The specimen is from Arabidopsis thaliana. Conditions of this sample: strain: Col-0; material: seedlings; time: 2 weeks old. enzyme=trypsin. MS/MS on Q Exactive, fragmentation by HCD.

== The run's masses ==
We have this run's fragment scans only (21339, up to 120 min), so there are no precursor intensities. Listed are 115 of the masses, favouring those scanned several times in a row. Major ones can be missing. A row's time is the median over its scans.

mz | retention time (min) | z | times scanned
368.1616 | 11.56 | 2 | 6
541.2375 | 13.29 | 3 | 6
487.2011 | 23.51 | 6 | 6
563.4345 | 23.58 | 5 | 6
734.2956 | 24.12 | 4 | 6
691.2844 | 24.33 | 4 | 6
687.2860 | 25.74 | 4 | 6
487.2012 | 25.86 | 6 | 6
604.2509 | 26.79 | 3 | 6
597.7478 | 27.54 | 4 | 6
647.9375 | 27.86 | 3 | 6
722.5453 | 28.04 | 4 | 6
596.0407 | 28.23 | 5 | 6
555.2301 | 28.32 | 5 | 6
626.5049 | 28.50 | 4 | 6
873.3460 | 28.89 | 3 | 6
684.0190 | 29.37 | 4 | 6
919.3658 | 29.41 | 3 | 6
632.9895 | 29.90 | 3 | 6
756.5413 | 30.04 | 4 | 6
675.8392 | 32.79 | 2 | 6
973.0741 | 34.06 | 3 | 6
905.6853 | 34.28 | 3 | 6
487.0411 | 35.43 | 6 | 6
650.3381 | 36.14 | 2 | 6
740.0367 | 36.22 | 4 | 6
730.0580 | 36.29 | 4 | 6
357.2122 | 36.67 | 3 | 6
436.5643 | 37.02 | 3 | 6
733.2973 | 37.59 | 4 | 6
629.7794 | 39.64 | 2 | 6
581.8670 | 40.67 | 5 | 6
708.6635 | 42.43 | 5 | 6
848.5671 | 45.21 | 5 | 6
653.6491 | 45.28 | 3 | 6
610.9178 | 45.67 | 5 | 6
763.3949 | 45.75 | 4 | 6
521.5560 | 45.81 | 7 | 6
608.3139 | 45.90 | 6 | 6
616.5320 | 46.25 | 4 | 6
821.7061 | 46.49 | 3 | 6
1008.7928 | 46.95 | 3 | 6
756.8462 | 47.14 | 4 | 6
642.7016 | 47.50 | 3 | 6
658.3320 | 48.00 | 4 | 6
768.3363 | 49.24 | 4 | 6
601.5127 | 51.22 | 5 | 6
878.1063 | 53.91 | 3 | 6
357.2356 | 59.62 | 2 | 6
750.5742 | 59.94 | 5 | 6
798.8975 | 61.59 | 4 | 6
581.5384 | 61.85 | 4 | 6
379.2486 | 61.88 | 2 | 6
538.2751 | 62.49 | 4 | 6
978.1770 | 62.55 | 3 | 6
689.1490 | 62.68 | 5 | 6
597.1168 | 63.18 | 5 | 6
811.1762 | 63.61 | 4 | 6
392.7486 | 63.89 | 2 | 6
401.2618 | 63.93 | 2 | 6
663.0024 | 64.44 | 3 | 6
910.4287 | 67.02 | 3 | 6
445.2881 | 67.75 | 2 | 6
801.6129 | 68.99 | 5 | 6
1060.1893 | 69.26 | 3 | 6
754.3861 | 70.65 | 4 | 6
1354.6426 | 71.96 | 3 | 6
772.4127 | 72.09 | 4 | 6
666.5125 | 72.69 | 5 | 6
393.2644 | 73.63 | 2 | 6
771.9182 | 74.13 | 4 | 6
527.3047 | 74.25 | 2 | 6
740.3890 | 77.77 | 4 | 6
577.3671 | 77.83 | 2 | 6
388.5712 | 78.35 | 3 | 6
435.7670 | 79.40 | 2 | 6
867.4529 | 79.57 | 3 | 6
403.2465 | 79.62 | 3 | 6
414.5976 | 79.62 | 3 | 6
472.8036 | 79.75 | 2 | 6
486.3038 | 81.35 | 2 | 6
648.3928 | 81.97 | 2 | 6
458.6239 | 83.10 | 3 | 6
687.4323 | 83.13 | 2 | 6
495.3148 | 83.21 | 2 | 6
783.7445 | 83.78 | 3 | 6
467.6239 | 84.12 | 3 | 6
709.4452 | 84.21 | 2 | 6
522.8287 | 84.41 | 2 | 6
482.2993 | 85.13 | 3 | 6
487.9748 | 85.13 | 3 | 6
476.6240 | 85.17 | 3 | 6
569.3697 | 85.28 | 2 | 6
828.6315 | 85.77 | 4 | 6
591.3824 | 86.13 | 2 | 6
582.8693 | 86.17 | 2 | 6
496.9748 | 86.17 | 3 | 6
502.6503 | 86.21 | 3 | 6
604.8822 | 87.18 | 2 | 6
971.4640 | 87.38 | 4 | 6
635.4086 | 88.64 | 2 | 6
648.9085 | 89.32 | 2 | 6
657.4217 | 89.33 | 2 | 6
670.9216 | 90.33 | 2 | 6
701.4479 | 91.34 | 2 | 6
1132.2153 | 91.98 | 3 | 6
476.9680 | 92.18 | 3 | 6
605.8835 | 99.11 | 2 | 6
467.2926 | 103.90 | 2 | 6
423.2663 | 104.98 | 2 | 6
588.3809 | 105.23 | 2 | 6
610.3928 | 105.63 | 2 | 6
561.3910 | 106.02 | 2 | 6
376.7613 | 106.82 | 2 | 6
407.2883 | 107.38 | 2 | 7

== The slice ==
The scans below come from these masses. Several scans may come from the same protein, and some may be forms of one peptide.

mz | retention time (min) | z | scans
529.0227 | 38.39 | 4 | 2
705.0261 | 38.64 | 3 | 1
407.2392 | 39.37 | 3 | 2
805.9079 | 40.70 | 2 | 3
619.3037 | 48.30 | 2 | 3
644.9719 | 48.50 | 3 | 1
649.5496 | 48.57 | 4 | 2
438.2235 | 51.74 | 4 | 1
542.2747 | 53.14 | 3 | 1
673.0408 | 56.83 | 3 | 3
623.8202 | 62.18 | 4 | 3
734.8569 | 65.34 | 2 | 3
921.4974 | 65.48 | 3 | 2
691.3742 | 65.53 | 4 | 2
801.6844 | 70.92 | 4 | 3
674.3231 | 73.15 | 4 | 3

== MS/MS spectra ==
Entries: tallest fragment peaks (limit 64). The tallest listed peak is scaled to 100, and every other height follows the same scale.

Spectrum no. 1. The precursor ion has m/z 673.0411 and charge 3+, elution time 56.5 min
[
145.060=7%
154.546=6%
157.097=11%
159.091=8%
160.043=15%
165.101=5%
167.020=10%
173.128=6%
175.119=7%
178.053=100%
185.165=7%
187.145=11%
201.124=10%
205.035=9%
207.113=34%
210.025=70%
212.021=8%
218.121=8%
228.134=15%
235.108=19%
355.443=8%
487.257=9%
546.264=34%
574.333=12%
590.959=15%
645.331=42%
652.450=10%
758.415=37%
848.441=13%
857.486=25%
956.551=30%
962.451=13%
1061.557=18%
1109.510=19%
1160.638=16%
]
Putative peptide: GGSGSYPIKTIVVLVQENR, 90%
Source protein: Non-specific phospholipase C4 (NPC4, Q9SRQ7)
Assigned peaks:
[
145.060=7% (?)
154.546=6% (?)
157.097=11% (?)
159.091=8% (?)
160.043=15% (?)
165.101=5% (?)
167.020=10% (?)
173.128=6% (?)
175.119=7% (y1)
178.053=100% (?)
185.165=7% (?)
187.145=11% (?)
201.124=10% (?)
205.035=9% (?)
207.113=34% (?)
210.025=70% (?)
212.021=8% (?)
218.121=8% (?)
228.134=15% (?)
235.108=19% (?)
355.443=8% (?)
487.257=9% (?)
546.264=34% (y4)
574.333=12% (?)
590.959=15% (?)
645.331=42% (y5)
652.450=10% (?)
758.415=37% (y6)
848.441=13% (?)
857.486=25% (y7)
956.551=30% (y8)
962.451=13% (?)
1061.557=18% (b11)
1109.510=19% (?)
1160.638=16% (b12)
]

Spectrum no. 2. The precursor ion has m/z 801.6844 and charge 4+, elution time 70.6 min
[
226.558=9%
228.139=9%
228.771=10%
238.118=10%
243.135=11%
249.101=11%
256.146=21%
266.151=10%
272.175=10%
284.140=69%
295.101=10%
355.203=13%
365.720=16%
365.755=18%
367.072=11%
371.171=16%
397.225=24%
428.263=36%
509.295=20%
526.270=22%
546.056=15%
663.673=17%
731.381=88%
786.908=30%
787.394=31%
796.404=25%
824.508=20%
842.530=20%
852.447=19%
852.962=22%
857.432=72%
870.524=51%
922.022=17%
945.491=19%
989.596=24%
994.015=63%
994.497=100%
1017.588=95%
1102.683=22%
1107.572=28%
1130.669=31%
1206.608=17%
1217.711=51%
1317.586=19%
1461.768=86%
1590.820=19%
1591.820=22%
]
Putative peptide: LGVRVPTFFISPWIEPGTVIHGPNGPYPR, 45% or LGVRVPTFFISPWIEPGTVLHGPNGPYPR, 45%
The I/L forms fit the peaks equally well.
Source protein: Non-specific phospholipase C4 (NPC4, Q9SRQ7)
Assigned peaks for the first candidate:
[
226.558=9% (?)
228.139=9% (?)
228.771=10% (?)
238.118=10% (?)
243.135=11% (internal IE)
249.101=11% (?)
256.146=21% (internal PW-CO)
266.151=10% (?)
272.175=10% (y2)
284.140=69% (internal PW)
295.101=10% (?)
355.203=13% (?)
365.720=16% (?)
365.755=18% (?)
367.072=11% (?)
371.171=16% (internal SPW)
397.225=24% (internal PWI)
428.263=36% (?)
509.295=20% (b9^2)
526.270=22% (internal PWIE)
546.056=15% (?)
663.673=17% (?)
731.381=88% (y14^2)
786.908=30% (y15-H2O^2)
787.394=31% (y15-NH3^2)
796.404=25% (?)
824.508=20% (?)
842.530=20% (a8)
852.447=19% (y16^2)
852.962=22% (?)
857.432=72% (y8)
870.524=51% (b8)
922.022=17% (?)
945.491=19% (y17^2)
989.596=24% (a9)
994.015=63% (y18^2)
994.497=100% (y9)
1017.588=95% (b9)
1102.683=22% (a10)
1107.572=28% (y10)
1130.669=31% (b10)
1206.608=17% (?)
1217.711=51% (b11)
1317.586=19% (?)
1461.768=86% (y14)
1590.820=19% (y15)
1591.820=22% (y15 13C)
]

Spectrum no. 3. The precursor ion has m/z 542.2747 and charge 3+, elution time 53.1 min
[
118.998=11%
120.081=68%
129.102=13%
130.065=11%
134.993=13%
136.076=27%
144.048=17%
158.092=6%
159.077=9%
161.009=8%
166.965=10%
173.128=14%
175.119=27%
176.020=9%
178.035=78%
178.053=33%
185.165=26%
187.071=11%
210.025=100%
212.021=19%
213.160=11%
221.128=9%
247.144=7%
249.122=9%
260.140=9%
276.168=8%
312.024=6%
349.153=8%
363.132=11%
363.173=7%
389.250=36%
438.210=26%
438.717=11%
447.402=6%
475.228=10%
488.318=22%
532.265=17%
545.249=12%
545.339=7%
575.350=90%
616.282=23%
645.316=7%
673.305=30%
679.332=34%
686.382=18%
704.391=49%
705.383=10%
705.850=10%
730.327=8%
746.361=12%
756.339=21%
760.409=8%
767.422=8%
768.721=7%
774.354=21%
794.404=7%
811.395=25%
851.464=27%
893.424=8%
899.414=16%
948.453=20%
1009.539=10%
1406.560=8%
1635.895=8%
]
Putative peptide: RDSWAGTFESVITR, 99%
Source protein: Non-specific phospholipase C4 (NPC4, Q9SRQ7) (or a close relative)
Assigned peaks:
[
118.998=11% (?)
120.081=68% (imm F)
129.102=13% (?)
130.065=11% (?)
134.993=13% (?)
136.076=27% (?)
144.048=17% (?)
158.092=6% (y1-NH3)
159.077=9% (?)
161.009=8% (?)
166.965=10% (?)
173.128=14% (?)
175.119=27% (y1)
176.020=9% (?)
178.035=78% (?)
178.053=33% (?)
185.165=26% (?)
187.071=11% (?)
210.025=100% (?)
212.021=19% (?)
213.160=11% (?)
221.128=9% (?)
247.144=7% (?)
249.122=9% (?)
260.140=9% (?)
276.168=8% (y2)
312.024=6% (?)
349.153=8% (?)
363.132=11% (?)
363.173=7% (?)
389.250=36% (y3)
438.210=26% (?)
438.717=11% (?)
447.402=6% (?)
475.228=10% (?)
488.318=22% (y4)
532.265=17% (?)
545.249=12% (b4)
545.339=7% (?)
575.350=90% (y5)
616.282=23% (b5)
645.316=7% (?)
673.305=30% (b6)
679.332=34% (?)
686.382=18% (y6-H2O)
704.391=49% (y6)
705.383=10% (?)
705.850=10% (?)
730.327=8% (?)
746.361=12% (a7)
756.339=21% (b7-H2O)
760.409=8% (?)
767.422=8% (?)
768.721=7% (?)
774.354=21% (b7)
794.404=7% (?)
811.395=25% (?)
851.464=27% (y7)
893.424=8% (?)
899.414=16% (?)
948.453=20% (?)
1009.539=10% (y9)
1406.560=8% (?)
1635.895=8% (?)
]

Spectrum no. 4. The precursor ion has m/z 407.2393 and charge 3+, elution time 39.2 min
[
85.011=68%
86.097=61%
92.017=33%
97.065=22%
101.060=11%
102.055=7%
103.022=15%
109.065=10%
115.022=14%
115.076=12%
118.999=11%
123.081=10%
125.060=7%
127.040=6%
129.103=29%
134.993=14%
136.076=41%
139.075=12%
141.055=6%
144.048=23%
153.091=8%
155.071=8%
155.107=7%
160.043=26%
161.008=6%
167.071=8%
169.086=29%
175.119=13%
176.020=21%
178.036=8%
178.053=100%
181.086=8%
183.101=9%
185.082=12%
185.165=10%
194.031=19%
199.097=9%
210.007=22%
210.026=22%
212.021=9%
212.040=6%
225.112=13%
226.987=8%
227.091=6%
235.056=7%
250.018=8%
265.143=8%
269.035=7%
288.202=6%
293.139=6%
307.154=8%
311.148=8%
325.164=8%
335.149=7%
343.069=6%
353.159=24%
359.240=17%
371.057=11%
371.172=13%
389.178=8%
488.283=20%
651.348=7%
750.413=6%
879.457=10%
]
Putative peptide: LVKEVYEALR, 99%
Source protein: Non-specific phospholipase C4 (NPC4, Q9SRQ7) (or a close relative)
Assigned peaks:
[
85.011=68% (?)
86.097=61% (imm L/I)
92.017=33% (?)
97.065=22% (?)
101.060=11% (?)
102.055=7% (imm E)
103.022=15% (?)
109.065=10% (?)
115.022=14% (?)
115.076=12% (?)
118.999=11% (?)
123.081=10% (?)
125.060=7% (?)
127.040=6% (?)
129.103=29% (?)
134.993=14% (?)
136.076=41% (imm Y)
139.075=12% (?)
141.055=6% (?)
144.048=23% (?)
153.091=8% (?)
155.071=8% (?)
155.107=7% (?)
160.043=26% (?)
161.008=6% (?)
167.071=8% (?)
169.086=29% (?)
175.119=13% (y1)
176.020=21% (?)
178.036=8% (?)
178.053=100% (?)
181.086=8% (?)
183.101=9% (?)
185.082=12% (?)
185.165=10% (a2)
194.031=19% (?)
199.097=9% (?)
210.007=22% (?)
210.026=22% (?)
212.021=9% (?)
212.040=6% (?)
225.112=13% (?)
226.987=8% (?)
227.091=6% (?)
235.056=7% (?)
250.018=8% (?)
265.143=8% (?)
269.035=7% (?)
288.202=6% (y2)
293.139=6% (?)
307.154=8% (?)
311.148=8% (?)
325.164=8% (?)
335.149=7% (?)
343.069=6% (?)
353.159=24% (?)
359.240=17% (y3)
371.057=11% (?)
371.172=13% (?)
389.178=8% (?)
488.283=20% (y4)
651.348=7% (y5)
750.413=6% (y6)
879.457=10% (y7)
]

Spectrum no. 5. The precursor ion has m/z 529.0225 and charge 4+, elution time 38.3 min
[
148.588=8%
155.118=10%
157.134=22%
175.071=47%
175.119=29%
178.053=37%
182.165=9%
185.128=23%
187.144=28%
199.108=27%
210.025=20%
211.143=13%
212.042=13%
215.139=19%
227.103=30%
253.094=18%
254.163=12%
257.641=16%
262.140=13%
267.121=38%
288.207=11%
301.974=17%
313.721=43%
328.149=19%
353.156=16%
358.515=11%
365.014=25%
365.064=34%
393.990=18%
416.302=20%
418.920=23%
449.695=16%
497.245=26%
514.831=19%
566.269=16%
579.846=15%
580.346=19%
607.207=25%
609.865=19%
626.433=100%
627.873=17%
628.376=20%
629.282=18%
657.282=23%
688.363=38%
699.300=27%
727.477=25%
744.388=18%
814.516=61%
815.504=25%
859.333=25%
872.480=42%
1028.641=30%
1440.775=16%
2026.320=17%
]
Putative peptide: DSPRQDC[Carbamidomethyl]PETLSTPIKLR, 99%
Source protein: Non-specific phospholipase C4 (NPC4, Q9SRQ7)
Assigned peaks:
[
148.588=8% (?)
155.118=10% (?)
157.134=22% (?)
175.071=47% (a2)
175.119=29% (y1)
178.053=37% (?)
182.165=9% (?)
185.128=23% (?)
187.144=28% (?)
199.108=27% (?)
210.025=20% (?)
211.143=13% (?)
212.042=13% (?)
215.139=19% (?)
227.103=30% (?)
253.094=18% (?)
254.163=12% (?)
257.641=16% (?)
262.140=13% (?)
267.121=38% (?)
288.207=11% (y2)
301.974=17% (?)
313.721=43% (y5^2)
328.149=19% (internal PET)
353.156=16% (?)
358.515=11% (?)
365.014=25% (?)
365.064=34% (?)
393.990=18% (?)
416.302=20% (y3)
418.920=23% (y11^3)
449.695=16% (?)
497.245=26% (internal PRQD)
514.831=19% (y9^2)
566.269=16% (b5-H2O)
579.846=15% (?)
580.346=19% (?)
607.207=25% (?)
609.865=19% (?)
626.433=100% (y5)
627.873=17% (y11^2)
628.376=20% (y11^2 13C)
629.282=18% (?)
657.282=23% (?)
688.363=38% (?)
699.300=27% (b6)
727.477=25% (y6)
744.388=18% (?)
814.516=61% (y7)
815.504=25% (?)
859.333=25% (b7)
872.480=42% (?)
1028.641=30% (y9)
1440.775=16% (?)
2026.320=17% (?)
]

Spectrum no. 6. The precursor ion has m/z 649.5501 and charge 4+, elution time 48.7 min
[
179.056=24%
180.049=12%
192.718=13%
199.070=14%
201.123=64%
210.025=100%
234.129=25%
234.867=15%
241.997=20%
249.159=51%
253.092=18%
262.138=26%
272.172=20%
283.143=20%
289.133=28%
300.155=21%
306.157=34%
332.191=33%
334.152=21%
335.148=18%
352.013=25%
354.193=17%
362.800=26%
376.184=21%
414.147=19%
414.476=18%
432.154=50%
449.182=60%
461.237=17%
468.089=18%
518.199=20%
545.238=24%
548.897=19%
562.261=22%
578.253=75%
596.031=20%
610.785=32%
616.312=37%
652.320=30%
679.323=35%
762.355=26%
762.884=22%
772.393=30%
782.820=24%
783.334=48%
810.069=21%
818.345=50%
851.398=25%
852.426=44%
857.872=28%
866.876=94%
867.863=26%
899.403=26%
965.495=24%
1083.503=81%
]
Putative peptide: WFDLLSTPANDDHPSHDVSEGQK, 99%
Source protein: Non-specific phospholipase C4 (NPC4, Q9SRQ7)
Assigned peaks:
[
179.056=24% (?)
180.049=12% (?)
192.718=13% (?)
199.070=14% (?)
201.123=64% (?)
210.025=100% (?)
234.129=25% (?)
234.867=15% (?)
241.997=20% (?)
249.159=51% (?)
253.092=18% (?)
262.138=26% (?)
272.172=20% (?)
283.143=20% (?)
289.133=28% (?)
300.155=21% (?)
306.157=34% (a2)
332.191=33% (y3)
334.152=21% (b2)
335.148=18% (?)
352.013=25% (?)
354.193=17% (?)
362.800=26% (?)
376.184=21% (internal FDL)
414.147=19% (?)
414.476=18% (?)
432.154=50% (?)
449.182=60% (b3)
461.237=17% (y4)
468.089=18% (?)
518.199=20% (?)
545.238=24% (?)
548.897=19% (?)
562.261=22% (b4)
578.253=75% (y16^3)
596.031=20% (?)
610.785=32% (y11^2)
616.312=37% (?)
652.320=30% (?)
679.323=35% (?)
762.355=26% (y7)
762.884=22% (?)
772.393=30% (?)
782.820=24% (y14^2)
783.334=48% (?)
810.069=21% (?)
818.345=50% (y15^2)
851.398=25% (?)
852.426=44% (?)
857.872=28% (y16-H2O^2)
866.876=94% (y16^2)
867.863=26% (?)
899.403=26% (y8)
965.495=24% (?)
1083.503=81% (y10)
]

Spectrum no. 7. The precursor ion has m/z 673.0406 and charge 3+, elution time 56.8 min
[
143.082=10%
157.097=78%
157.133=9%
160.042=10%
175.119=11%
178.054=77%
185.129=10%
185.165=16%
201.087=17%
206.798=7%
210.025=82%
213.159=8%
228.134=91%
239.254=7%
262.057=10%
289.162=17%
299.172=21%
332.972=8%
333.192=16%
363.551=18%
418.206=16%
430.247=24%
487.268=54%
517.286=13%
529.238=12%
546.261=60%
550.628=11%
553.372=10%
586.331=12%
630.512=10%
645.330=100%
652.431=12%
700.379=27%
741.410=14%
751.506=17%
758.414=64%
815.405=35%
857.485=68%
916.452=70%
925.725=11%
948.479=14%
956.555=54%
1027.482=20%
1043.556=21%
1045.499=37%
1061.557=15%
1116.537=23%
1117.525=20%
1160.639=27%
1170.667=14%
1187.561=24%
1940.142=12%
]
Same precursor as scan 1 and at about the same time. Recurring here: scan 1's b11, b12, y1, y4, y5, y6, y7 and y8.
Putative peptide: GGSGSYPIKTIVVLVQENR, 99%
Source protein: Non-specific phospholipase C4 (NPC4, Q9SRQ7)
Assigned peaks:
[
143.082=10% (?)
157.097=78% (?)
157.133=9% (?)
160.042=10% (?)
175.119=11% (y1)
178.054=77% (?)
185.129=10% (?)
185.165=16% (?)
201.087=17% (?)
206.798=7% (?)
210.025=82% (?)
213.159=8% (?)
228.134=91% (?)
239.254=7% (?)
262.057=10% (?)
289.162=17% (y2)
299.172=21% (?)
332.972=8% (?)
333.192=16% (?)
363.551=18% (?)
418.206=16% (y3)
430.247=24% (?)
487.268=54% (?)
517.286=13% (?)
529.238=12% (y4-NH3)
546.261=60% (y4)
550.628=11% (?)
553.372=10% (internal PIKTI)
586.331=12% (?)
630.512=10% (?)
645.330=100% (y5)
652.431=12% (?)
700.379=27% (?)
741.410=14% (?)
751.506=17% (?)
758.414=64% (y6)
815.405=35% (?)
857.485=68% (y7)
916.452=70% (?)
925.725=11% (?)
948.479=14% (b10)
956.555=54% (y8)
1027.482=20% (?)
1043.556=21% (b11-H2O)
1045.499=37% (?)
1061.557=15% (b11)
1116.537=23% (?)
1117.525=20% (?)
1160.639=27% (b12)
1170.667=14% (y10)
1187.561=24% (?)
1940.142=12% (?)
]

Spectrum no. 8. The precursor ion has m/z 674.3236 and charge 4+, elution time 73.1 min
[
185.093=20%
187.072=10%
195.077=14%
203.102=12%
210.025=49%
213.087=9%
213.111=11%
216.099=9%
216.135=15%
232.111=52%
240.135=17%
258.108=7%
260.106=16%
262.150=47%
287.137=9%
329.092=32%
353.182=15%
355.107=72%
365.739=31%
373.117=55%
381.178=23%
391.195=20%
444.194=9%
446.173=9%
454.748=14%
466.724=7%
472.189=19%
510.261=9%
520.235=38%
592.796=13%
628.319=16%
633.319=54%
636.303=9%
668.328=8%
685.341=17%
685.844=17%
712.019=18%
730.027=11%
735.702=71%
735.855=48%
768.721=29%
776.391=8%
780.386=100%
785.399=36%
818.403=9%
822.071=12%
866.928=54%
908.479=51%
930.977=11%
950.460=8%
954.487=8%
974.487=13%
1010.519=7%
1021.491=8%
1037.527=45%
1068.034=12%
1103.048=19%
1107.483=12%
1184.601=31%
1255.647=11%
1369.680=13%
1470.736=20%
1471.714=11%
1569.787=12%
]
Putative peptide: ETC[Carbamidomethyl]VADASKYVTNAFEKFLEESR, 99%
Source protein: Non-specific phospholipase C4 (NPC4, Q9SRQ7)
Assigned peaks:
[
185.093=20% (?)
187.072=10% (internal AD)
195.077=14% (?)
203.102=12% (a2)
210.025=49% (?)
213.087=9% (b2-H2O)
213.111=11% (?)
216.099=9% (internal TN)
216.135=15% (internal SK)
232.111=52% (internal C[Carbamidomethyl]V-CO)
240.135=17% (?)
258.108=7% (internal ADA)
260.106=16% (internal C[Carbamidomethyl]V)
262.150=47% (y2)
287.137=9% (internal TNA)
329.092=32% (?)
353.182=15% (?)
355.107=72% (?)
365.739=31% (?)
373.117=55% (b3-H2O)
381.178=23% (?)
391.195=20% (y3)
444.194=9% (?)
446.173=9% (internal C[Carbamidomethyl]VAD)
454.748=14% (y7^2)
466.724=7% (?)
472.189=19% (b4-H2O)
510.261=9% (y8-H2O^2)
520.235=38% (y4)
592.796=13% (y9^2)
628.319=16% (y10^2)
633.319=54% (y5)
636.303=9% (?)
668.328=8% (?)
685.341=17% (y11^2)
685.844=17% (y11^2 13C)
712.019=18% (y18^3)
730.027=11% (?)
735.702=71% (y19^3)
735.855=48% (y12^2)
768.721=29% (y20^3)
776.391=8% (y13-H2O^2)
780.386=100% (y6)
785.399=36% (y13^2)
818.403=9% (?)
822.071=12% (y21^3)
866.928=54% (y14^2)
908.479=51% (y7)
930.977=11% (y15^2)
950.460=8% (?)
954.487=8% (?)
974.487=13% (y16^2)
1010.519=7% (?)
1021.491=8% (?)
1037.527=45% (y8)
1068.034=12% (?)
1103.048=19% (y19^2)
1107.483=12% (b10-H2O)
1184.601=31% (y9)
1255.647=11% (y10)
1369.680=13% (y11)
1470.736=20% (y12)
1471.714=11% (?)
1569.787=12% (y13)
]

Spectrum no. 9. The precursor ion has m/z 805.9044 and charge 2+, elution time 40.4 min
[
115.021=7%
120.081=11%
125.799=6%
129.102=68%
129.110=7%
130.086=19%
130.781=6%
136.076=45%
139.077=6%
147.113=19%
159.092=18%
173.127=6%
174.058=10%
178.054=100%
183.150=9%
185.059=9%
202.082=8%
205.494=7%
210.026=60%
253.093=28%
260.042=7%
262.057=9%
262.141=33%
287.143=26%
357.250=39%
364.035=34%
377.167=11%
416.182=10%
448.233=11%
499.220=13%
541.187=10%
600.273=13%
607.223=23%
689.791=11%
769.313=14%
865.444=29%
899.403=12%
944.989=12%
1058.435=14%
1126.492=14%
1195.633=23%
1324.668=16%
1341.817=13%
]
Putative peptide: [Acetyl]-MIETTKGGSGSYPIK, 90%
Source protein: Non-specific phospholipase C4 (NPC4, Q9SRQ7)
Assigned peaks:
[
115.021=7% (?)
120.081=11% (?)
125.799=6% (?)
129.102=68% (y1-H2O)
129.110=7% (?)
130.086=19% (y1-NH3)
130.781=6% (?)
136.076=45% (imm Y)
139.077=6% (?)
147.113=19% (y1)
159.092=18% (?)
173.127=6% (?)
174.058=10% (b1)
178.054=100% (?)
183.150=9% (?)
185.059=9% (?)
202.082=8% (internal GGS)
205.494=7% (?)
210.026=60% (?)
253.093=28% (?)
260.042=7% (?)
262.057=9% (?)
262.141=33% (?)
287.143=26% (b2)
357.250=39% (y3)
364.035=34% (?)
377.167=11% (?)
416.182=10% (b3)
448.233=11% (?)
499.220=13% (b4-H2O)
541.187=10% (?)
600.273=13% (b5-H2O)
607.223=23% (?)
689.791=11% (?)
769.313=14% (?)
865.444=29% (y9)
899.403=12% (?)
944.989=12% (?)
1058.435=14% (?)
1126.492=14% (?)
1195.633=23% (y12)
1324.668=16% (y13)
1341.817=13% (?)
]

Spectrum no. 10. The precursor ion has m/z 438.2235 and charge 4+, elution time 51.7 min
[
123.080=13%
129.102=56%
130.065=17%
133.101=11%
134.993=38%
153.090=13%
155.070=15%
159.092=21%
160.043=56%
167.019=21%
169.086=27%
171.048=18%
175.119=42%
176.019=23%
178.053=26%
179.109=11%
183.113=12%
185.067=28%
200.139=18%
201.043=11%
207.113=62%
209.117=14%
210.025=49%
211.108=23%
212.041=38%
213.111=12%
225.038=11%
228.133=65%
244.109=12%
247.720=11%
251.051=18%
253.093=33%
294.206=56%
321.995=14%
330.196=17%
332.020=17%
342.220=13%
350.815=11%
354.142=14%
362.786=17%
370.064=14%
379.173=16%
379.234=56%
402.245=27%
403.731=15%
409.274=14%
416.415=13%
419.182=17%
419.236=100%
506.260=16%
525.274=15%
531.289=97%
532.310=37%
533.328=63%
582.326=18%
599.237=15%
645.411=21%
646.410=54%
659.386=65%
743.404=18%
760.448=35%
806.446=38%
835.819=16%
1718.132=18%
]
Putative peptide: SFDHTLGWFKELNR, 90%
Source protein: Non-specific phospholipase C4 (NPC4, Q9SRQ7) (or a close relative)
Assigned peaks:
[
123.080=13% (?)
129.102=56% (?)
130.065=17% (?)
133.101=11% (?)
134.993=38% (?)
153.090=13% (?)
155.070=15% (?)
159.092=21% (imm W)
160.043=56% (?)
167.019=21% (?)
169.086=27% (?)
171.048=18% (?)
175.119=42% (y1)
176.019=23% (?)
178.053=26% (?)
179.109=11% (?)
183.113=12% (?)
185.067=28% (?)
200.139=18% (?)
201.043=11% (?)
207.113=62% (a2)
209.117=14% (?)
210.025=49% (?)
211.108=23% (?)
212.041=38% (?)
213.111=12% (?)
225.038=11% (?)
228.133=65% (?)
244.109=12% (?)
247.720=11% (?)
251.051=18% (?)
253.093=33% (?)
294.206=56% (?)
321.995=14% (?)
330.196=17% (y5^2)
332.020=17% (?)
342.220=13% (?)
350.815=11% (?)
354.142=14% (internal DHT)
362.786=17% (?)
370.064=14% (?)
379.173=16% (?)
379.234=56% (?)
402.245=27% (y3)
403.731=15% (y6^2)
409.274=14% (?)
416.415=13% (?)
419.182=17% (?)
419.236=100% (?)
506.260=16% (?)
525.274=15% (y8^2)
531.289=97% (y4)
532.310=37% (?)
533.328=63% (?)
582.326=18% (?)
599.237=15% (?)
645.411=21% (?)
646.410=54% (?)
659.386=65% (y5)
743.404=18% (?)
760.448=35% (?)
806.446=38% (y6)
835.819=16% (?)
1718.132=18% (?)
]

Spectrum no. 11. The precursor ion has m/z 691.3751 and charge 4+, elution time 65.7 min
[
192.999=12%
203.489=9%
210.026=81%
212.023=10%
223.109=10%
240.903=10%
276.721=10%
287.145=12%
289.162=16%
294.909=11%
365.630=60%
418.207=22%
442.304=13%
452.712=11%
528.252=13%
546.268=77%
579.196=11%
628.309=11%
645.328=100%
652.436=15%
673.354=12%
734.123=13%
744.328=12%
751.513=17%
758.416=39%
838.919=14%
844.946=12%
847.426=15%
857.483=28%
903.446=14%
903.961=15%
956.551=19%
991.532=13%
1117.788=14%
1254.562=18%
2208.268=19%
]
Relative to scan 1, the neutral mass is about 745.37 Da heavier. The peaks in common include scan 1's y4, y5, y6, y7 and y8.
Putative peptide: [Acetyl]-MIETTKGGSGSYPIKTIVVLVQENR, 90%
Source protein: Non-specific phospholipase C4 (NPC4, Q9SRQ7)
Assigned peaks:
[
192.999=12% (?)
203.489=9% (?)
210.026=81% (?)
212.023=10% (?)
223.109=10% (?)
240.903=10% (?)
276.721=10% (?)
287.145=12% (b2)
289.162=16% (y2)
294.909=11% (?)
365.630=60% (?)
418.207=22% (y3)
442.304=13% (internal KTIV)
452.712=11% (?)
528.252=13% (y4-H2O)
546.268=77% (y4)
579.196=11% (?)
628.309=11% (y5-NH3)
645.328=100% (y5)
652.436=15% (internal PIKTIV)
673.354=12% (?)
734.123=13% (?)
744.328=12% (?)
751.513=17% (?)
758.416=39% (y6)
838.919=14% (b16-NH3^2)
844.946=12% (?)
847.426=15% (b16^2)
857.483=28% (y7)
903.446=14% (?)
903.961=15% (b17^2)
956.551=19% (y8)
991.532=13% (?)
1117.788=14% (?)
1254.562=18% (b12)
2208.268=19% (?)
]

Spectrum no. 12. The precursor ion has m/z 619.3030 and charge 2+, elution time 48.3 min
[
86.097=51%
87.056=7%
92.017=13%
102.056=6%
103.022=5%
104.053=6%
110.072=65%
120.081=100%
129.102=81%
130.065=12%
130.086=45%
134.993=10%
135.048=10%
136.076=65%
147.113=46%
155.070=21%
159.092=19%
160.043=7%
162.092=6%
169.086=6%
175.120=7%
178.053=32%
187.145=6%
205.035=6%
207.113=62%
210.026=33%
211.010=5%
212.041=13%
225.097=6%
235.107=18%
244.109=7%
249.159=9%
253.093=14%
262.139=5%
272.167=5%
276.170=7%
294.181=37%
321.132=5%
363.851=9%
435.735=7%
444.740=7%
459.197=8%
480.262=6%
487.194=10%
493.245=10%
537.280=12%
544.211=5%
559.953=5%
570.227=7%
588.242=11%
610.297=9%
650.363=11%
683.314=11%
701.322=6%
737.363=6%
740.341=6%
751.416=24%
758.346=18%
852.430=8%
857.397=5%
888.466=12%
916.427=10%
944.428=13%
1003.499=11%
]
Putative peptide: SFDHTLGWFK, 99%
Source protein: Non-specific phospholipase C4 (NPC4, Q9SRQ7) (or a close relative)
Assigned peaks:
[
86.097=51% (imm L/I)
87.056=7% (?)
92.017=13% (?)
102.056=6% (?)
103.022=5% (?)
104.053=6% (?)
110.072=65% (imm H)
120.081=100% (imm F)
129.102=81% (y1-H2O)
130.065=12% (?)
130.086=45% (y1-NH3)
134.993=10% (?)
135.048=10% (?)
136.076=65% (?)
147.113=46% (y1)
155.070=21% (?)
159.092=19% (imm W)
160.043=7% (?)
162.092=6% (?)
169.086=6% (?)
175.120=7% (?)
178.053=32% (?)
187.145=6% (?)
205.035=6% (?)
207.113=62% (a2)
210.026=33% (?)
211.010=5% (?)
212.041=13% (?)
225.097=6% (internal DH-CO)
235.107=18% (b2)
244.109=7% (internal GW)
249.159=9% (?)
253.093=14% (internal DH)
262.139=5% (?)
272.167=5% (?)
276.170=7% (y2-H2O)
294.181=37% (y2)
321.132=5% (?)
363.851=9% (?)
435.735=7% (y7-H2O^2)
444.740=7% (y7^2)
459.197=8% (a4)
480.262=6% (y3)
487.194=10% (b4)
493.245=10% (y8-H2O^2)
537.280=12% (y4)
544.211=5% (?)
559.953=5% (?)
570.227=7% (b5-H2O)
588.242=11% (b5)
610.297=9% (parent-H2O^2)
650.363=11% (y5)
683.314=11% (b6-H2O)
701.322=6% (b6)
737.363=6% (?)
740.341=6% (b7-H2O)
751.416=24% (y6)
758.346=18% (b7)
852.430=8% (?)
857.397=5% (?)
888.466=12% (y7)
916.427=10% (a8)
944.428=13% (b8)
1003.499=11% (y8)
]

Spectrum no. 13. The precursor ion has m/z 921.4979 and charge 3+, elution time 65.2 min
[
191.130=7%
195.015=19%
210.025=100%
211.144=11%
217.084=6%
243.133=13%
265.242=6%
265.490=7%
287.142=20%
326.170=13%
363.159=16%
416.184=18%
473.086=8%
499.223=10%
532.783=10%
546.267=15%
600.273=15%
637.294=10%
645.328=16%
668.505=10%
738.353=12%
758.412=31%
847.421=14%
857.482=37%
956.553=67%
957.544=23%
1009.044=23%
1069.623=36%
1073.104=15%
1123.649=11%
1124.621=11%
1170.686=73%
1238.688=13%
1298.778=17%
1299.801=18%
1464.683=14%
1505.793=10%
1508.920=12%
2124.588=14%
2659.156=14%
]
The same neutral mass as scan 11, at another charge and at about the same time. The peaks in common include that scan's b2, b16^2, y4, y5, y6, y7 and y8.
Putative peptide: [Acetyl]-MIETTKGGSGSYPIKTIVVLVQENR, 99%
Source protein: Non-specific phospholipase C4 (NPC4, Q9SRQ7)
Assigned peaks:
[
191.130=7% (?)
195.015=19% (?)
210.025=100% (?)
211.144=11% (internal PI)
217.084=6% (?)
243.133=13% (internal IE)
265.242=6% (?)
265.490=7% (?)
287.142=20% (b2)
326.170=13% (?)
363.159=16% (?)
416.184=18% (b3)
473.086=8% (?)
499.223=10% (b4-H2O)
532.783=10% (?)
546.267=15% (y4)
600.273=15% (b5-H2O)
637.294=10% (?)
645.328=16% (y5)
668.505=10% (?)
738.353=12% (?)
758.412=31% (y6)
847.421=14% (b16^2)
857.482=37% (y7)
956.553=67% (y8)
957.544=23% (?)
1009.044=23% (y19^2)
1069.623=36% (y9)
1073.104=15% (y20^2)
1123.649=11% (y21^2)
1124.621=11% (?)
1170.686=73% (y10)
1238.688=13% (y23^2)
1298.778=17% (y11)
1299.801=18% (?)
1464.683=14% (b14)
1505.793=10% (?)
1508.920=12% (y13)
2124.588=14% (?)
2659.156=14% (?)
]

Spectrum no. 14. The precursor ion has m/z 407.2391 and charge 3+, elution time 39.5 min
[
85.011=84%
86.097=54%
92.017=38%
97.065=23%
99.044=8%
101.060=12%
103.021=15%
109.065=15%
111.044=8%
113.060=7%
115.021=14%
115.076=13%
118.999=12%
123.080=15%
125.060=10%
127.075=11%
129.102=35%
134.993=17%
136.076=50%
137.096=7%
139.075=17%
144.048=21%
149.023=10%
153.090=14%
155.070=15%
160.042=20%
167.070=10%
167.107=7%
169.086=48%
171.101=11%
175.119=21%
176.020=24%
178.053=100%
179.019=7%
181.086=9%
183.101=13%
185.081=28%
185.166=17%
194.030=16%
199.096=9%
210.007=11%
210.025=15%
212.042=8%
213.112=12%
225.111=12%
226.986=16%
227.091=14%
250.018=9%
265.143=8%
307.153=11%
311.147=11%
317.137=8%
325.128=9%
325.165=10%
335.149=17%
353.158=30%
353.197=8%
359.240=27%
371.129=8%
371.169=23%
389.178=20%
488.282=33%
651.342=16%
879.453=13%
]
Same precursor as scan 4 and at about the same time. Shared peaks include scan 4's y1, y3, y4, y5 and y7.
Putative peptide: LVKEVYEALR, 99%
Source protein: Non-specific phospholipase C4 (NPC4, Q9SRQ7) (or a close relative)
Assigned peaks:
[
85.011=84% (?)
86.097=54% (imm L/I)
92.017=38% (?)
97.065=23% (?)
99.044=8% (?)
101.060=12% (?)
103.021=15% (?)
109.065=15% (?)
111.044=8% (?)
113.060=7% (?)
115.021=14% (?)
115.076=13% (?)
118.999=12% (?)
123.080=15% (?)
125.060=10% (?)
127.075=11% (?)
129.102=35% (?)
134.993=17% (?)
136.076=50% (imm Y)
137.096=7% (?)
139.075=17% (?)
144.048=21% (?)
149.023=10% (?)
153.090=14% (?)
155.070=15% (?)
160.042=20% (?)
167.070=10% (?)
167.107=7% (?)
169.086=48% (?)
171.101=11% (?)
175.119=21% (y1)
176.020=24% (?)
178.053=100% (?)
179.019=7% (?)
181.086=9% (?)
183.101=13% (?)
185.081=28% (?)
185.166=17% (a2)
194.030=16% (?)
199.096=9% (?)
210.007=11% (?)
210.025=15% (?)
212.042=8% (?)
213.112=12% (?)
225.111=12% (?)
226.986=16% (?)
227.091=14% (?)
250.018=9% (?)
265.143=8% (?)
307.153=11% (?)
311.147=11% (?)
317.137=8% (?)
325.128=9% (?)
325.165=10% (?)
335.149=17% (?)
353.158=30% (?)
353.197=8% (?)
359.240=27% (y3)
371.129=8% (?)
371.169=23% (?)
389.178=20% (?)
488.282=33% (y4)
651.342=16% (y5)
879.453=13% (y7)
]

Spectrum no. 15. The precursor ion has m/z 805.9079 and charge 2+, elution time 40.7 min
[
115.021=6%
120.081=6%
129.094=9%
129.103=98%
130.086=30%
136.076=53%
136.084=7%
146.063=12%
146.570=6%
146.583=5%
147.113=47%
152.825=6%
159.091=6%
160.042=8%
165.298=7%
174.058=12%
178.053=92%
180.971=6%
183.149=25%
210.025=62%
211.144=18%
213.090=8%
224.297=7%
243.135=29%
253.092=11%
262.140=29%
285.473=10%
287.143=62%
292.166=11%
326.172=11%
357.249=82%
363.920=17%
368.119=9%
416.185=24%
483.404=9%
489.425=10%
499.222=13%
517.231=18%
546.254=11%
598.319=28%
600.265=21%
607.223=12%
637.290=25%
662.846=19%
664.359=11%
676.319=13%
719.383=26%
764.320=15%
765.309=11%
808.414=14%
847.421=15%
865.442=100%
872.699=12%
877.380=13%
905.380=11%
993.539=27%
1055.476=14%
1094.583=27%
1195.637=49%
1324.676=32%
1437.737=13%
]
Same precursor as scan 9 and at about the same time. The peaks in common include scan 9's b1, b2, b3, y1, y3, y9, y12 and y13.
Putative peptide: [Acetyl]-MIETTKGGSGSYPIK, 99%
Source protein: Non-specific phospholipase C4 (NPC4, Q9SRQ7)
Assigned peaks:
[
115.021=6% (?)
120.081=6% (?)
129.094=9% (?)
129.103=98% (y1-H2O)
130.086=30% (y1-NH3)
136.076=53% (imm Y)
136.084=7% (?)
146.063=12% (a1)
146.570=6% (?)
146.583=5% (?)
147.113=47% (y1)
152.825=6% (?)
159.091=6% (?)
160.042=8% (?)
165.298=7% (?)
174.058=12% (b1)
178.053=92% (?)
180.971=6% (?)
183.149=25% (internal PI-CO)
210.025=62% (?)
211.144=18% (internal PI)
213.090=8% (?)
224.297=7% (?)
243.135=29% (internal IE)
253.092=11% (?)
262.140=29% (?)
285.473=10% (?)
287.143=62% (b2)
292.166=11% (?)
326.172=11% (?)
357.249=82% (y3)
363.920=17% (?)
368.119=9% (?)
416.185=24% (b3)
483.404=9% (?)
489.425=10% (?)
499.222=13% (b4-H2O)
517.231=18% (b4)
546.254=11% (b11^2)
598.319=28% (y12^2)
600.265=21% (b5-H2O)
607.223=12% (?)
637.290=25% (?)
662.846=19% (y13^2)
664.359=11% (?)
676.319=13% (b13^2)
719.383=26% (y14^2)
764.320=15% (?)
765.309=11% (?)
808.414=14% (y8)
847.421=15% (?)
865.442=100% (y9)
872.699=12% (?)
877.380=13% (?)
905.380=11% (?)
993.539=27% (y10)
1055.476=14% (?)
1094.583=27% (y11)
1195.637=49% (y12)
1324.676=32% (y13)
1437.737=13% (?)
]

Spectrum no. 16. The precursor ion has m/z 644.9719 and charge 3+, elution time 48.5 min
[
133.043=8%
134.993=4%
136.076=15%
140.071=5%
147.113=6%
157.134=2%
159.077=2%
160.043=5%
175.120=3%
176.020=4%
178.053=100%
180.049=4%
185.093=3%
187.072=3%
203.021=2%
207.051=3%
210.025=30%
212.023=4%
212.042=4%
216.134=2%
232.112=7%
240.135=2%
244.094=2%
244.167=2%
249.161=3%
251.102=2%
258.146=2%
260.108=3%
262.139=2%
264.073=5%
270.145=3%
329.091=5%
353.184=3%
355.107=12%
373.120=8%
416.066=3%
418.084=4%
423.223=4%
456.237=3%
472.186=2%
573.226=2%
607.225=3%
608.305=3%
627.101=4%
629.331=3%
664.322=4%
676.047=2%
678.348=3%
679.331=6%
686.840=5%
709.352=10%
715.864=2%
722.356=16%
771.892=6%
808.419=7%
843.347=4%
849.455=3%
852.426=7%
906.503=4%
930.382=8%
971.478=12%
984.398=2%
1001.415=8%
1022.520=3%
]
Relative to scan 8, the neutral mass is about 761.37 Da lighter. Moved by the same mass: scan 8's y7 to 147.113 (y1 here), y9 to 423.223 (y3 here), y11 to 608.305 (y5 here), y12 to 709.352 (y6 here), y13 to 808.419 (y7 here).
Putative peptide: ETC[Carbamidomethyl]VADASKYVTNAFEK, 99%
Source protein: Non-specific phospholipase C4 (NPC4, Q9SRQ7)
Assigned peaks:
[
133.043=8% (imm C(cam))
134.993=4% (?)
136.076=15% (imm Y)
140.071=5% (?)
147.113=6% (y1)
157.134=2% (?)
159.077=2% (?)
160.043=5% (?)
175.120=3% (?)
176.020=4% (?)
178.053=100% (?)
180.049=4% (?)
185.093=3% (?)
187.072=3% (?)
203.021=2% (?)
207.051=3% (?)
210.025=30% (?)
212.023=4% (?)
212.042=4% (?)
216.134=2% (?)
232.112=7% (?)
240.135=2% (?)
244.094=2% (?)
244.167=2% (?)
249.161=3% (?)
251.102=2% (?)
258.146=2% (y2-H2O)
260.108=3% (?)
262.139=2% (?)
264.073=5% (?)
270.145=3% (?)
329.091=5% (?)
353.184=3% (?)
355.107=12% (?)
373.120=8% (b3-H2O)
416.066=3% (?)
418.084=4% (?)
423.223=4% (y3)
456.237=3% (?)
472.186=2% (b4-H2O)
573.226=2% (?)
607.225=3% (?)
608.305=3% (y5)
627.101=4% (?)
629.331=3% (y11^2)
664.322=4% (?)
676.047=2% (?)
678.348=3% (?)
679.331=6% (?)
686.840=5% (y12^2)
709.352=10% (y6)
715.864=2% (?)
722.356=16% (y13^2)
771.892=6% (y14^2)
808.419=7% (y7)
843.347=4% (?)
849.455=3% (?)
852.426=7% (?)
906.503=4% (?)
930.382=8% (?)
971.478=12% (y8)
984.398=2% (?)
1001.415=8% (?)
1022.520=3% (?)
]

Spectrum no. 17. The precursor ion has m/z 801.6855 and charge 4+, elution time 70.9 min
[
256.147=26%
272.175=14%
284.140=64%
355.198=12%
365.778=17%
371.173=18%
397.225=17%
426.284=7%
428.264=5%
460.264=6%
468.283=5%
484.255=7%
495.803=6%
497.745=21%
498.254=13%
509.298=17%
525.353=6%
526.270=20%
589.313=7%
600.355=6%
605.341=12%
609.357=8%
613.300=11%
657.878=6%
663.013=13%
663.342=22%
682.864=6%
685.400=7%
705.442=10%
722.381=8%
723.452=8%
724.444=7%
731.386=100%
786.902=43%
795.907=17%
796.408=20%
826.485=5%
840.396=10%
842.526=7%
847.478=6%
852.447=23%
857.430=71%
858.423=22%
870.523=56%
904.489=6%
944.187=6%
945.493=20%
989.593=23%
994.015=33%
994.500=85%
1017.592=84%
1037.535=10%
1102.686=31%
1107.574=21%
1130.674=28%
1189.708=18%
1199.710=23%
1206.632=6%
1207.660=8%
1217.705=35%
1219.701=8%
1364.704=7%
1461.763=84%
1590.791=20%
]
Putative peptide: LGVRVPTFFISPWIEPGTVIHGPNGPYPR, 50% or LGVRVPTFFISPWIEPGTVLHGPNGPYPR, 50%
The I/L forms fit the peaks equally well.
Source protein: Non-specific phospholipase C4 (NPC4, Q9SRQ7)
Assigned peaks for the first candidate:
[
256.147=26% (internal PW-CO)
272.175=14% (y2)
284.140=64% (internal PW)
355.198=12% (internal PGTV)
365.778=17% (?)
371.173=18% (internal SPW)
397.225=17% (internal PWI)
426.284=7% (b4)
428.264=5% (?)
460.264=6% (?)
468.283=5% (internal PGTVI)
484.255=7% (internal ISPW)
495.803=6% (?)
497.745=21% (y9^2)
498.254=13% (?)
509.298=17% (b9^2)
525.353=6% (b5)
526.270=20% (internal PWIE)
589.313=7% (y5)
600.355=6% (b11-H2O^2)
605.341=12% (internal PGTVIH)
609.357=8% (b11^2)
613.300=11% (?)
657.878=6% (b12^2)
663.013=13% (y18^3)
663.342=22% (y18^3 13C)
682.864=6% (y13^2)
685.400=7% (?)
705.442=10% (b7-H2O)
722.381=8% (y14-H2O^2)
723.452=8% (b7)
724.444=7% (?)
731.386=100% (y14^2)
786.902=43% (y15-H2O^2)
795.907=17% (y15^2)
796.408=20% (y15^2 13C)
826.485=5% (?)
840.396=10% (y8-NH3)
842.526=7% (a8)
847.478=6% (?)
852.447=23% (y16^2)
857.430=71% (y8)
858.423=22% (?)
870.523=56% (b8)
904.489=6% (?)
944.187=6% (?)
945.493=20% (y17^2)
989.593=23% (a9)
994.015=33% (y18^2)
994.500=85% (y9)
1017.592=84% (b9)
1037.535=10% (y19^2)
1102.686=31% (a10)
1107.574=21% (y10)
1130.674=28% (b10)
1189.708=18% (a11)
1199.710=23% (b11-H2O)
1206.632=6% (y11)
1207.660=8% (?)
1217.705=35% (b11)
1219.701=8% (?)
1364.704=7% (y13)
1461.763=84% (y14)
1590.791=20% (y15)
]

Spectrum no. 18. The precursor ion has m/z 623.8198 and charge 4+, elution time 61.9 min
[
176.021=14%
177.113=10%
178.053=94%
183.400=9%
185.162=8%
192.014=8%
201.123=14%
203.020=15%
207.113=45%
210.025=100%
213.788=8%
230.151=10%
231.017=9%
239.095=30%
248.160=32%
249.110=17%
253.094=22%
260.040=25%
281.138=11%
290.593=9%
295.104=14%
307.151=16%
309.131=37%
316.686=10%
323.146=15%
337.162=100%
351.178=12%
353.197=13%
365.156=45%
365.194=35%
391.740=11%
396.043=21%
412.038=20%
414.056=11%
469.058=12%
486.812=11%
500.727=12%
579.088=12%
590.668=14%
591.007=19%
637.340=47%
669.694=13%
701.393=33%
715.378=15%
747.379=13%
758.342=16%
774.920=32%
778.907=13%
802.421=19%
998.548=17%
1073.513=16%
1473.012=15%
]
Putative peptide: SFDHTLGWFKELNREIDGVTK, 90%
Source protein: Non-specific phospholipase C4 (NPC4, Q9SRQ7)
Assigned peaks:
[
176.021=14% (?)
177.113=10% (?)
178.053=94% (?)
183.400=9% (?)
185.162=8% (?)
192.014=8% (?)
201.123=14% (?)
203.020=15% (?)
207.113=45% (a2)
210.025=100% (?)
213.788=8% (?)
230.151=10% (y2-H2O)
231.017=9% (?)
239.095=30% (?)
248.160=32% (y2)
249.110=17% (?)
253.094=22% (?)
260.040=25% (?)
281.138=11% (?)
290.593=9% (?)
295.104=14% (?)
307.151=16% (?)
309.131=37% (?)
316.686=10% (y6^2)
323.146=15% (?)
337.162=100% (?)
351.178=12% (?)
353.197=13% (?)
365.156=45% (?)
365.194=35% (?)
391.740=11% (?)
396.043=21% (?)
412.038=20% (?)
414.056=11% (?)
469.058=12% (?)
486.812=11% (?)
500.727=12% (?)
579.088=12% (?)
590.668=14% (?)
591.007=19% (?)
637.340=47% (y11^2)
669.694=13% (?)
701.393=33% (y12^2)
715.378=15% (?)
747.379=13% (?)
758.342=16% (b7)
774.920=32% (y13^2)
778.907=13% (?)
802.421=19% (y20^3)
998.548=17% (?)
1073.513=16% (b18^2)
1473.012=15% (?)
]

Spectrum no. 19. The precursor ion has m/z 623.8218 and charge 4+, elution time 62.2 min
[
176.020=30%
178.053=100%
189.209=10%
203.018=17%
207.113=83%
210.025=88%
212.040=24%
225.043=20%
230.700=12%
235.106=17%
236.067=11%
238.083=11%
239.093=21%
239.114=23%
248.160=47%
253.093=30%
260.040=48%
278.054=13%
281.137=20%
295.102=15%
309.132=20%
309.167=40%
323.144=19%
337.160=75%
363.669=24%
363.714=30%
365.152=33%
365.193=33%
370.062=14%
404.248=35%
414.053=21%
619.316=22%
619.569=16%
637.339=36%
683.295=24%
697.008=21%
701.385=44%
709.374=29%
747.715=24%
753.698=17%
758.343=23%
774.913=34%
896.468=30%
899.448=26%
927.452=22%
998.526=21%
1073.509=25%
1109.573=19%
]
Same precursor as scan 18 and at about the same time. Recurring here: that scan's b7, b18^2, y2, y11^2, y12^2 and y13^2.
Putative peptide: SFDHTLGWFKELNREIDGVTK, 90%
Source protein: Non-specific phospholipase C4 (NPC4, Q9SRQ7)
Assigned peaks:
[
176.020=30% (?)
178.053=100% (?)
189.209=10% (?)
203.018=17% (?)
207.113=83% (a2)
210.025=88% (?)
212.040=24% (?)
225.043=20% (?)
230.700=12% (?)
235.106=17% (b2)
236.067=11% (?)
238.083=11% (?)
239.093=21% (?)
239.114=23% (?)
248.160=47% (y2)
253.093=30% (?)
260.040=48% (?)
278.054=13% (?)
281.137=20% (?)
295.102=15% (?)
309.132=20% (?)
309.167=40% (?)
323.144=19% (?)
337.160=75% (?)
363.669=24% (?)
363.714=30% (?)
365.152=33% (?)
365.193=33% (?)
370.062=14% (?)
404.248=35% (y4)
414.053=21% (?)
619.316=22% (parent-H2O^4)
619.569=16% (parent-H2O^4 13C)
637.339=36% (y11^2)
683.295=24% (?)
697.008=21% (b17^3)
701.385=44% (y12^2)
709.374=29% (?)
747.715=24% (?)
753.698=17% (?)
758.343=23% (b7)
774.913=34% (y13^2)
896.468=30% (y15^2)
899.448=26% (?)
927.452=22% (?)
998.526=21% (?)
1073.509=25% (b18^2)
1109.573=19% (?)
]

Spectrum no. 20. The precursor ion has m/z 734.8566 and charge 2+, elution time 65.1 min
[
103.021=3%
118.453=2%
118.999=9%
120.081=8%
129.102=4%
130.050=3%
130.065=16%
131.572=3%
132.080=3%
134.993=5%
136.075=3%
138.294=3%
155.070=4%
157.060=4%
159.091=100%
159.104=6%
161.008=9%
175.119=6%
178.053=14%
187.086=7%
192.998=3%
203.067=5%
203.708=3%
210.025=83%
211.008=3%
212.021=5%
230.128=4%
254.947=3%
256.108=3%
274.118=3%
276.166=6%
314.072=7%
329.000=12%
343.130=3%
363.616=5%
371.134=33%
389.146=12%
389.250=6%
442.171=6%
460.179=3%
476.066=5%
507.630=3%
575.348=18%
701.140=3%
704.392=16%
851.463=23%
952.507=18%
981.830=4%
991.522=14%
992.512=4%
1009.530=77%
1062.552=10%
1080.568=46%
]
Against scan 3, this peptide measures about 156.10 Da lighter. Recurring here: scan 3's y1, y2, y3, y5, y6, y7 and y9. Shifted by that mass: scan 3's b4 to 389.146 (b3 here), b5 to 460.179 (b4 here).
Putative peptide: DSWAGTFESVITR, 99%
Source protein: Non-specific phospholipase C4 (NPC4, Q9SRQ7) (or a close relative)
Assigned peaks:
[
103.021=3% (?)
118.453=2% (?)
118.999=9% (?)
120.081=8% (imm F)
129.102=4% (?)
130.050=3% (?)
130.065=16% (?)
131.572=3% (?)
132.080=3% (?)
134.993=5% (?)
136.075=3% (?)
138.294=3% (?)
155.070=4% (?)
157.060=4% (?)
159.091=100% (imm W)
159.104=6% (?)
161.008=9% (?)
175.119=6% (y1)
178.053=14% (?)
187.086=7% (?)
192.998=3% (?)
203.067=5% (b2)
203.708=3% (?)
210.025=83% (?)
211.008=3% (?)
212.021=5% (?)
230.128=4% (?)
254.947=3% (?)
256.108=3% (internal SW-H2O)
274.118=3% (internal SW)
276.166=6% (y2)
314.072=7% (?)
329.000=12% (?)
343.130=3% (?)
363.616=5% (?)
371.134=33% (b3-H2O)
389.146=12% (b3)
389.250=6% (y3)
442.171=6% (b4-H2O)
460.179=3% (b4)
476.066=5% (?)
507.630=3% (?)
575.348=18% (y5)
701.140=3% (?)
704.392=16% (y6)
851.463=23% (y7)
952.507=18% (y8)
981.830=4% (?)
991.522=14% (y9-H2O)
992.512=4% (y9-NH3)
1009.530=77% (y9)
1062.552=10% (y10-H2O)
1080.568=46% (y10)
]

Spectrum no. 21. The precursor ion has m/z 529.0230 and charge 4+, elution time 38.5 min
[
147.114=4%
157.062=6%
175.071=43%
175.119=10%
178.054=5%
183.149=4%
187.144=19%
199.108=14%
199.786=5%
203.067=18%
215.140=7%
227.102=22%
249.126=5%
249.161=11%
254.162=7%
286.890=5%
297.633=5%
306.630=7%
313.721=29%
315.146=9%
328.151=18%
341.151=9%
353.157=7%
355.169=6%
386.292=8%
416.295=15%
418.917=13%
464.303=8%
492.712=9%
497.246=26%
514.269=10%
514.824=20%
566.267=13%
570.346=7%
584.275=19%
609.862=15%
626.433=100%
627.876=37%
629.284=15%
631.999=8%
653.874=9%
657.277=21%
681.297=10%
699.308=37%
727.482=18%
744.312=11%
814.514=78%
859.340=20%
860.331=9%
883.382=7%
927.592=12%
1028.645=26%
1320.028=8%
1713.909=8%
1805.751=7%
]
Same precursor as scan 5 and at about the same time. Shared peaks include scan 5's y5, y5^2, y6, y7, y9, y9^2, y11^2 and y11^3.
Putative peptide: DSPRQDC[Carbamidomethyl]PETLSTPIKLR, 99%
Source protein: Non-specific phospholipase C4 (NPC4, Q9SRQ7)
Assigned peaks:
[
147.114=4% (?)
157.062=6% (?)
175.071=43% (a2)
175.119=10% (y1)
178.054=5% (?)
183.149=4% (?)
187.144=19% (internal TL-CO)
199.108=14% (internal TP)
199.786=5% (?)
203.067=18% (b2)
215.140=7% (internal TL)
227.102=22% (internal PE)
249.126=5% (?)
249.161=11% (?)
254.162=7% (internal PR)
286.890=5% (?)
297.633=5% (?)
306.630=7% (?)
313.721=29% (y5^2)
315.146=9% (?)
328.151=18% (internal PET)
341.151=9% (b6-H2O^2)
353.157=7% (?)
355.169=6% (?)
386.292=8% (?)
416.295=15% (y3)
418.917=13% (y11^3)
464.303=8% (y8^2)
492.712=9% (?)
497.246=26% (internal PRQD)
514.269=10% (?)
514.824=20% (y9^2)
566.267=13% (b5-H2O)
570.346=7% (y10-H2O^2)
584.275=19% (b5)
609.862=15% (?)
626.433=100% (y5)
627.876=37% (y11^2)
629.284=15% (?)
631.999=8% (?)
653.874=9% (?)
657.277=21% (internal PRQDC[Carbamidomethyl])
681.297=10% (b6-H2O)
699.308=37% (b6)
727.482=18% (y6)
744.312=11% (b13^2)
814.514=78% (y7)
859.340=20% (b7)
860.331=9% (?)
883.382=7% (?)
927.592=12% (y8)
1028.645=26% (y9)
1320.028=8% (?)
1713.909=8% (?)
1805.751=7% (?)
]

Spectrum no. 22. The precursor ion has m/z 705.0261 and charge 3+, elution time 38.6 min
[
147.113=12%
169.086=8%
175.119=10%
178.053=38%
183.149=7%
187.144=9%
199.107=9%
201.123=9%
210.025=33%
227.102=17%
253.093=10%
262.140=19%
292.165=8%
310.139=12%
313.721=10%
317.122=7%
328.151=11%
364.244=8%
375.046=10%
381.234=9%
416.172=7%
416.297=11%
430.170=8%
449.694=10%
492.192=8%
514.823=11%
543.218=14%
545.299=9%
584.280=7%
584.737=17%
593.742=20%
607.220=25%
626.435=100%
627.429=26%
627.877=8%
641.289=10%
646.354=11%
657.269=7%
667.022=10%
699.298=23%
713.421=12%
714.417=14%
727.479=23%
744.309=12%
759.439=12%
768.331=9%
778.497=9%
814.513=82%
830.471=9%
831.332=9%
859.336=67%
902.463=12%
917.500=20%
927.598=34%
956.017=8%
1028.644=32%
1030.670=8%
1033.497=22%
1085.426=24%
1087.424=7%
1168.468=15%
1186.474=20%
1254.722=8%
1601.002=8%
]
The same neutral mass as scan 5, at another charge and at about the same time. The peaks in common include scan 5's y3, y5, y5^2, y6, y7, y9, y9^2 and y11^2.
Putative peptide: DSPRQDC[Carbamidomethyl]PETLSTPIKLR, 99%
Source protein: Non-specific phospholipase C4 (NPC4, Q9SRQ7)
Assigned peaks:
[
147.113=12% (?)
169.086=8% (?)
175.119=10% (y1)
178.053=38% (?)
183.149=7% (?)
187.144=9% (?)
199.107=9% (internal TP)
201.123=9% (internal LS)
210.025=33% (?)
227.102=17% (internal PE)
253.093=10% (?)
262.140=19% (?)
292.165=8% (?)
310.139=12% (internal PET-H2O)
313.721=10% (y5^2)
317.122=7% (?)
328.151=11% (internal PET)
364.244=8% (y6^2)
375.046=10% (?)
381.234=9% (?)
416.172=7% (?)
416.297=11% (y3)
430.170=8% (b7^2)
449.694=10% (?)
492.192=8% (?)
514.823=11% (y9^2)
543.218=14% (b9^2)
545.299=9% (?)
584.280=7% (b5)
584.737=17% (b10-H2O^2)
593.742=20% (b10^2)
607.220=25% (?)
626.435=100% (y5)
627.429=26% (?)
627.877=8% (y11^2)
641.289=10% (b11-H2O^2)
646.354=11% (?)
657.269=7% (?)
667.022=10% (?)
699.298=23% (b6)
713.421=12% (?)
714.417=14% (?)
727.479=23% (y6)
744.309=12% (?)
759.439=12% (?)
768.331=9% (?)
778.497=9% (?)
814.513=82% (y7)
830.471=9% (?)
831.332=9% (?)
859.336=67% (b7)
902.463=12% (?)
917.500=20% (?)
927.598=34% (y8)
956.017=8% (y16^2)
1028.644=32% (y9)
1030.670=8% (?)
1033.497=22% (?)
1085.426=24% (b9)
1087.424=7% (?)
1168.468=15% (b10-H2O)
1186.474=20% (b10)
1254.722=8% (y11)
1601.002=8% (?)
]

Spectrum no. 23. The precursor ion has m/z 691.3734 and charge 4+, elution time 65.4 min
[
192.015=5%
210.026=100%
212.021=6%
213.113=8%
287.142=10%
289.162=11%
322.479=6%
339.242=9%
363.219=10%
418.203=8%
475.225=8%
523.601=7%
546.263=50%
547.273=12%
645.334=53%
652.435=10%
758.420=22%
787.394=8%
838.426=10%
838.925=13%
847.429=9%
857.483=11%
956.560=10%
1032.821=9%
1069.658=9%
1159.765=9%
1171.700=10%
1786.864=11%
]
The same precursor as scan 11 and at about the same time. The peaks in common include scan 11's b16^2, y2, y3, y4, y5, y6, y7 and y8.
Putative peptide: [Acetyl]-MIETTKGGSGSYPIKTIVVLVQENR, 90%
Source protein: Non-specific phospholipase C4 (NPC4, Q9SRQ7)
Assigned peaks:
[
192.015=5% (?)
210.026=100% (?)
212.021=6% (?)
213.113=8% (?)
287.142=10% (b2)
289.162=11% (y2)
322.479=6% (?)
339.242=9% (internal PIK)
363.219=10% (?)
418.203=8% (y3)
475.225=8% (?)
523.601=7% (?)
546.263=50% (y4)
547.273=12% (?)
645.334=53% (y5)
652.435=10% (internal PIKTIV)
758.420=22% (y6)
787.394=8% (?)
838.426=10% (b16-H2O^2)
838.925=13% (b16-NH3^2)
847.429=9% (b16^2)
857.483=11% (y7)
956.560=10% (y8)
1032.821=9% (?)
1069.658=9% (?)
1159.765=9% (?)
1171.700=10% (?)
1786.864=11% (?)
]

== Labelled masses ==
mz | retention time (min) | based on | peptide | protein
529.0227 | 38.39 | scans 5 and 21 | DSPRQDC[Carbamidomethyl]PETLSTPIKLR | NPC4
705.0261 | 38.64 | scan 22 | DSPRQDC[Carbamidomethyl]PETLSTPIKLR | NPC4
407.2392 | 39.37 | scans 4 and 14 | LVKEVYEALR | NPC4 (or a close relative)
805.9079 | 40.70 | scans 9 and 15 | [Acetyl]-MIETTKGGSGSYPIK | NPC4
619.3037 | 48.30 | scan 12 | SFDHTLGWFK | NPC4 (or a close relative)
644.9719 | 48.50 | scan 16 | ETC[Carbamidomethyl]VADASKYVTNAFEK | NPC4
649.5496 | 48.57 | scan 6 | WFDLLSTPANDDHPSHDVSEGQK | NPC4
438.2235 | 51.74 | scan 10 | SFDHTLGWFKELNR | NPC4 (or a close relative)
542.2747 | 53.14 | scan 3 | RDSWAGTFESVITR | NPC4 (or a close relative)
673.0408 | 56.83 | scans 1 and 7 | GGSGSYPIKTIVVLVQENR | NPC4
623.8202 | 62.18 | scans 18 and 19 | SFDHTLGWFKELNREIDGVTK | NPC4
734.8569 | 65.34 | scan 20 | DSWAGTFESVITR | NPC4 (or a close relative)
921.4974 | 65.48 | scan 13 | [Acetyl]-MIETTKGGSGSYPIKTIVVLVQENR | NPC4
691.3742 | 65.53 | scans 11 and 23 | [Acetyl]-MIETTKGGSGSYPIKTIVVLVQENR | NPC4
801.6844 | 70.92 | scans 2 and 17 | LGVRVPTFFISPWIEPGTVIHGPNGPYPR (I or L uncertain) | NPC4
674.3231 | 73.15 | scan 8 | ETC[Carbamidomethyl]VADASKYVTNAFEKFLEESR | NPC4

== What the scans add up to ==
- Scans 1, 2, 3, 4, 5, 6, 7, 8, 9, 10, 11, 12, 13, 14, 15, 16, 17, 18, 19, 20, 21, 22 and 23: 14 peptides of Non-specific phospholipase C4 (NPC4, Q9SRQ7). These scans cover residues 1-46, 252-284, 334-362, 387-418 and 458-480 of its 538 residues. 5 of the peptides could also come from a close relative.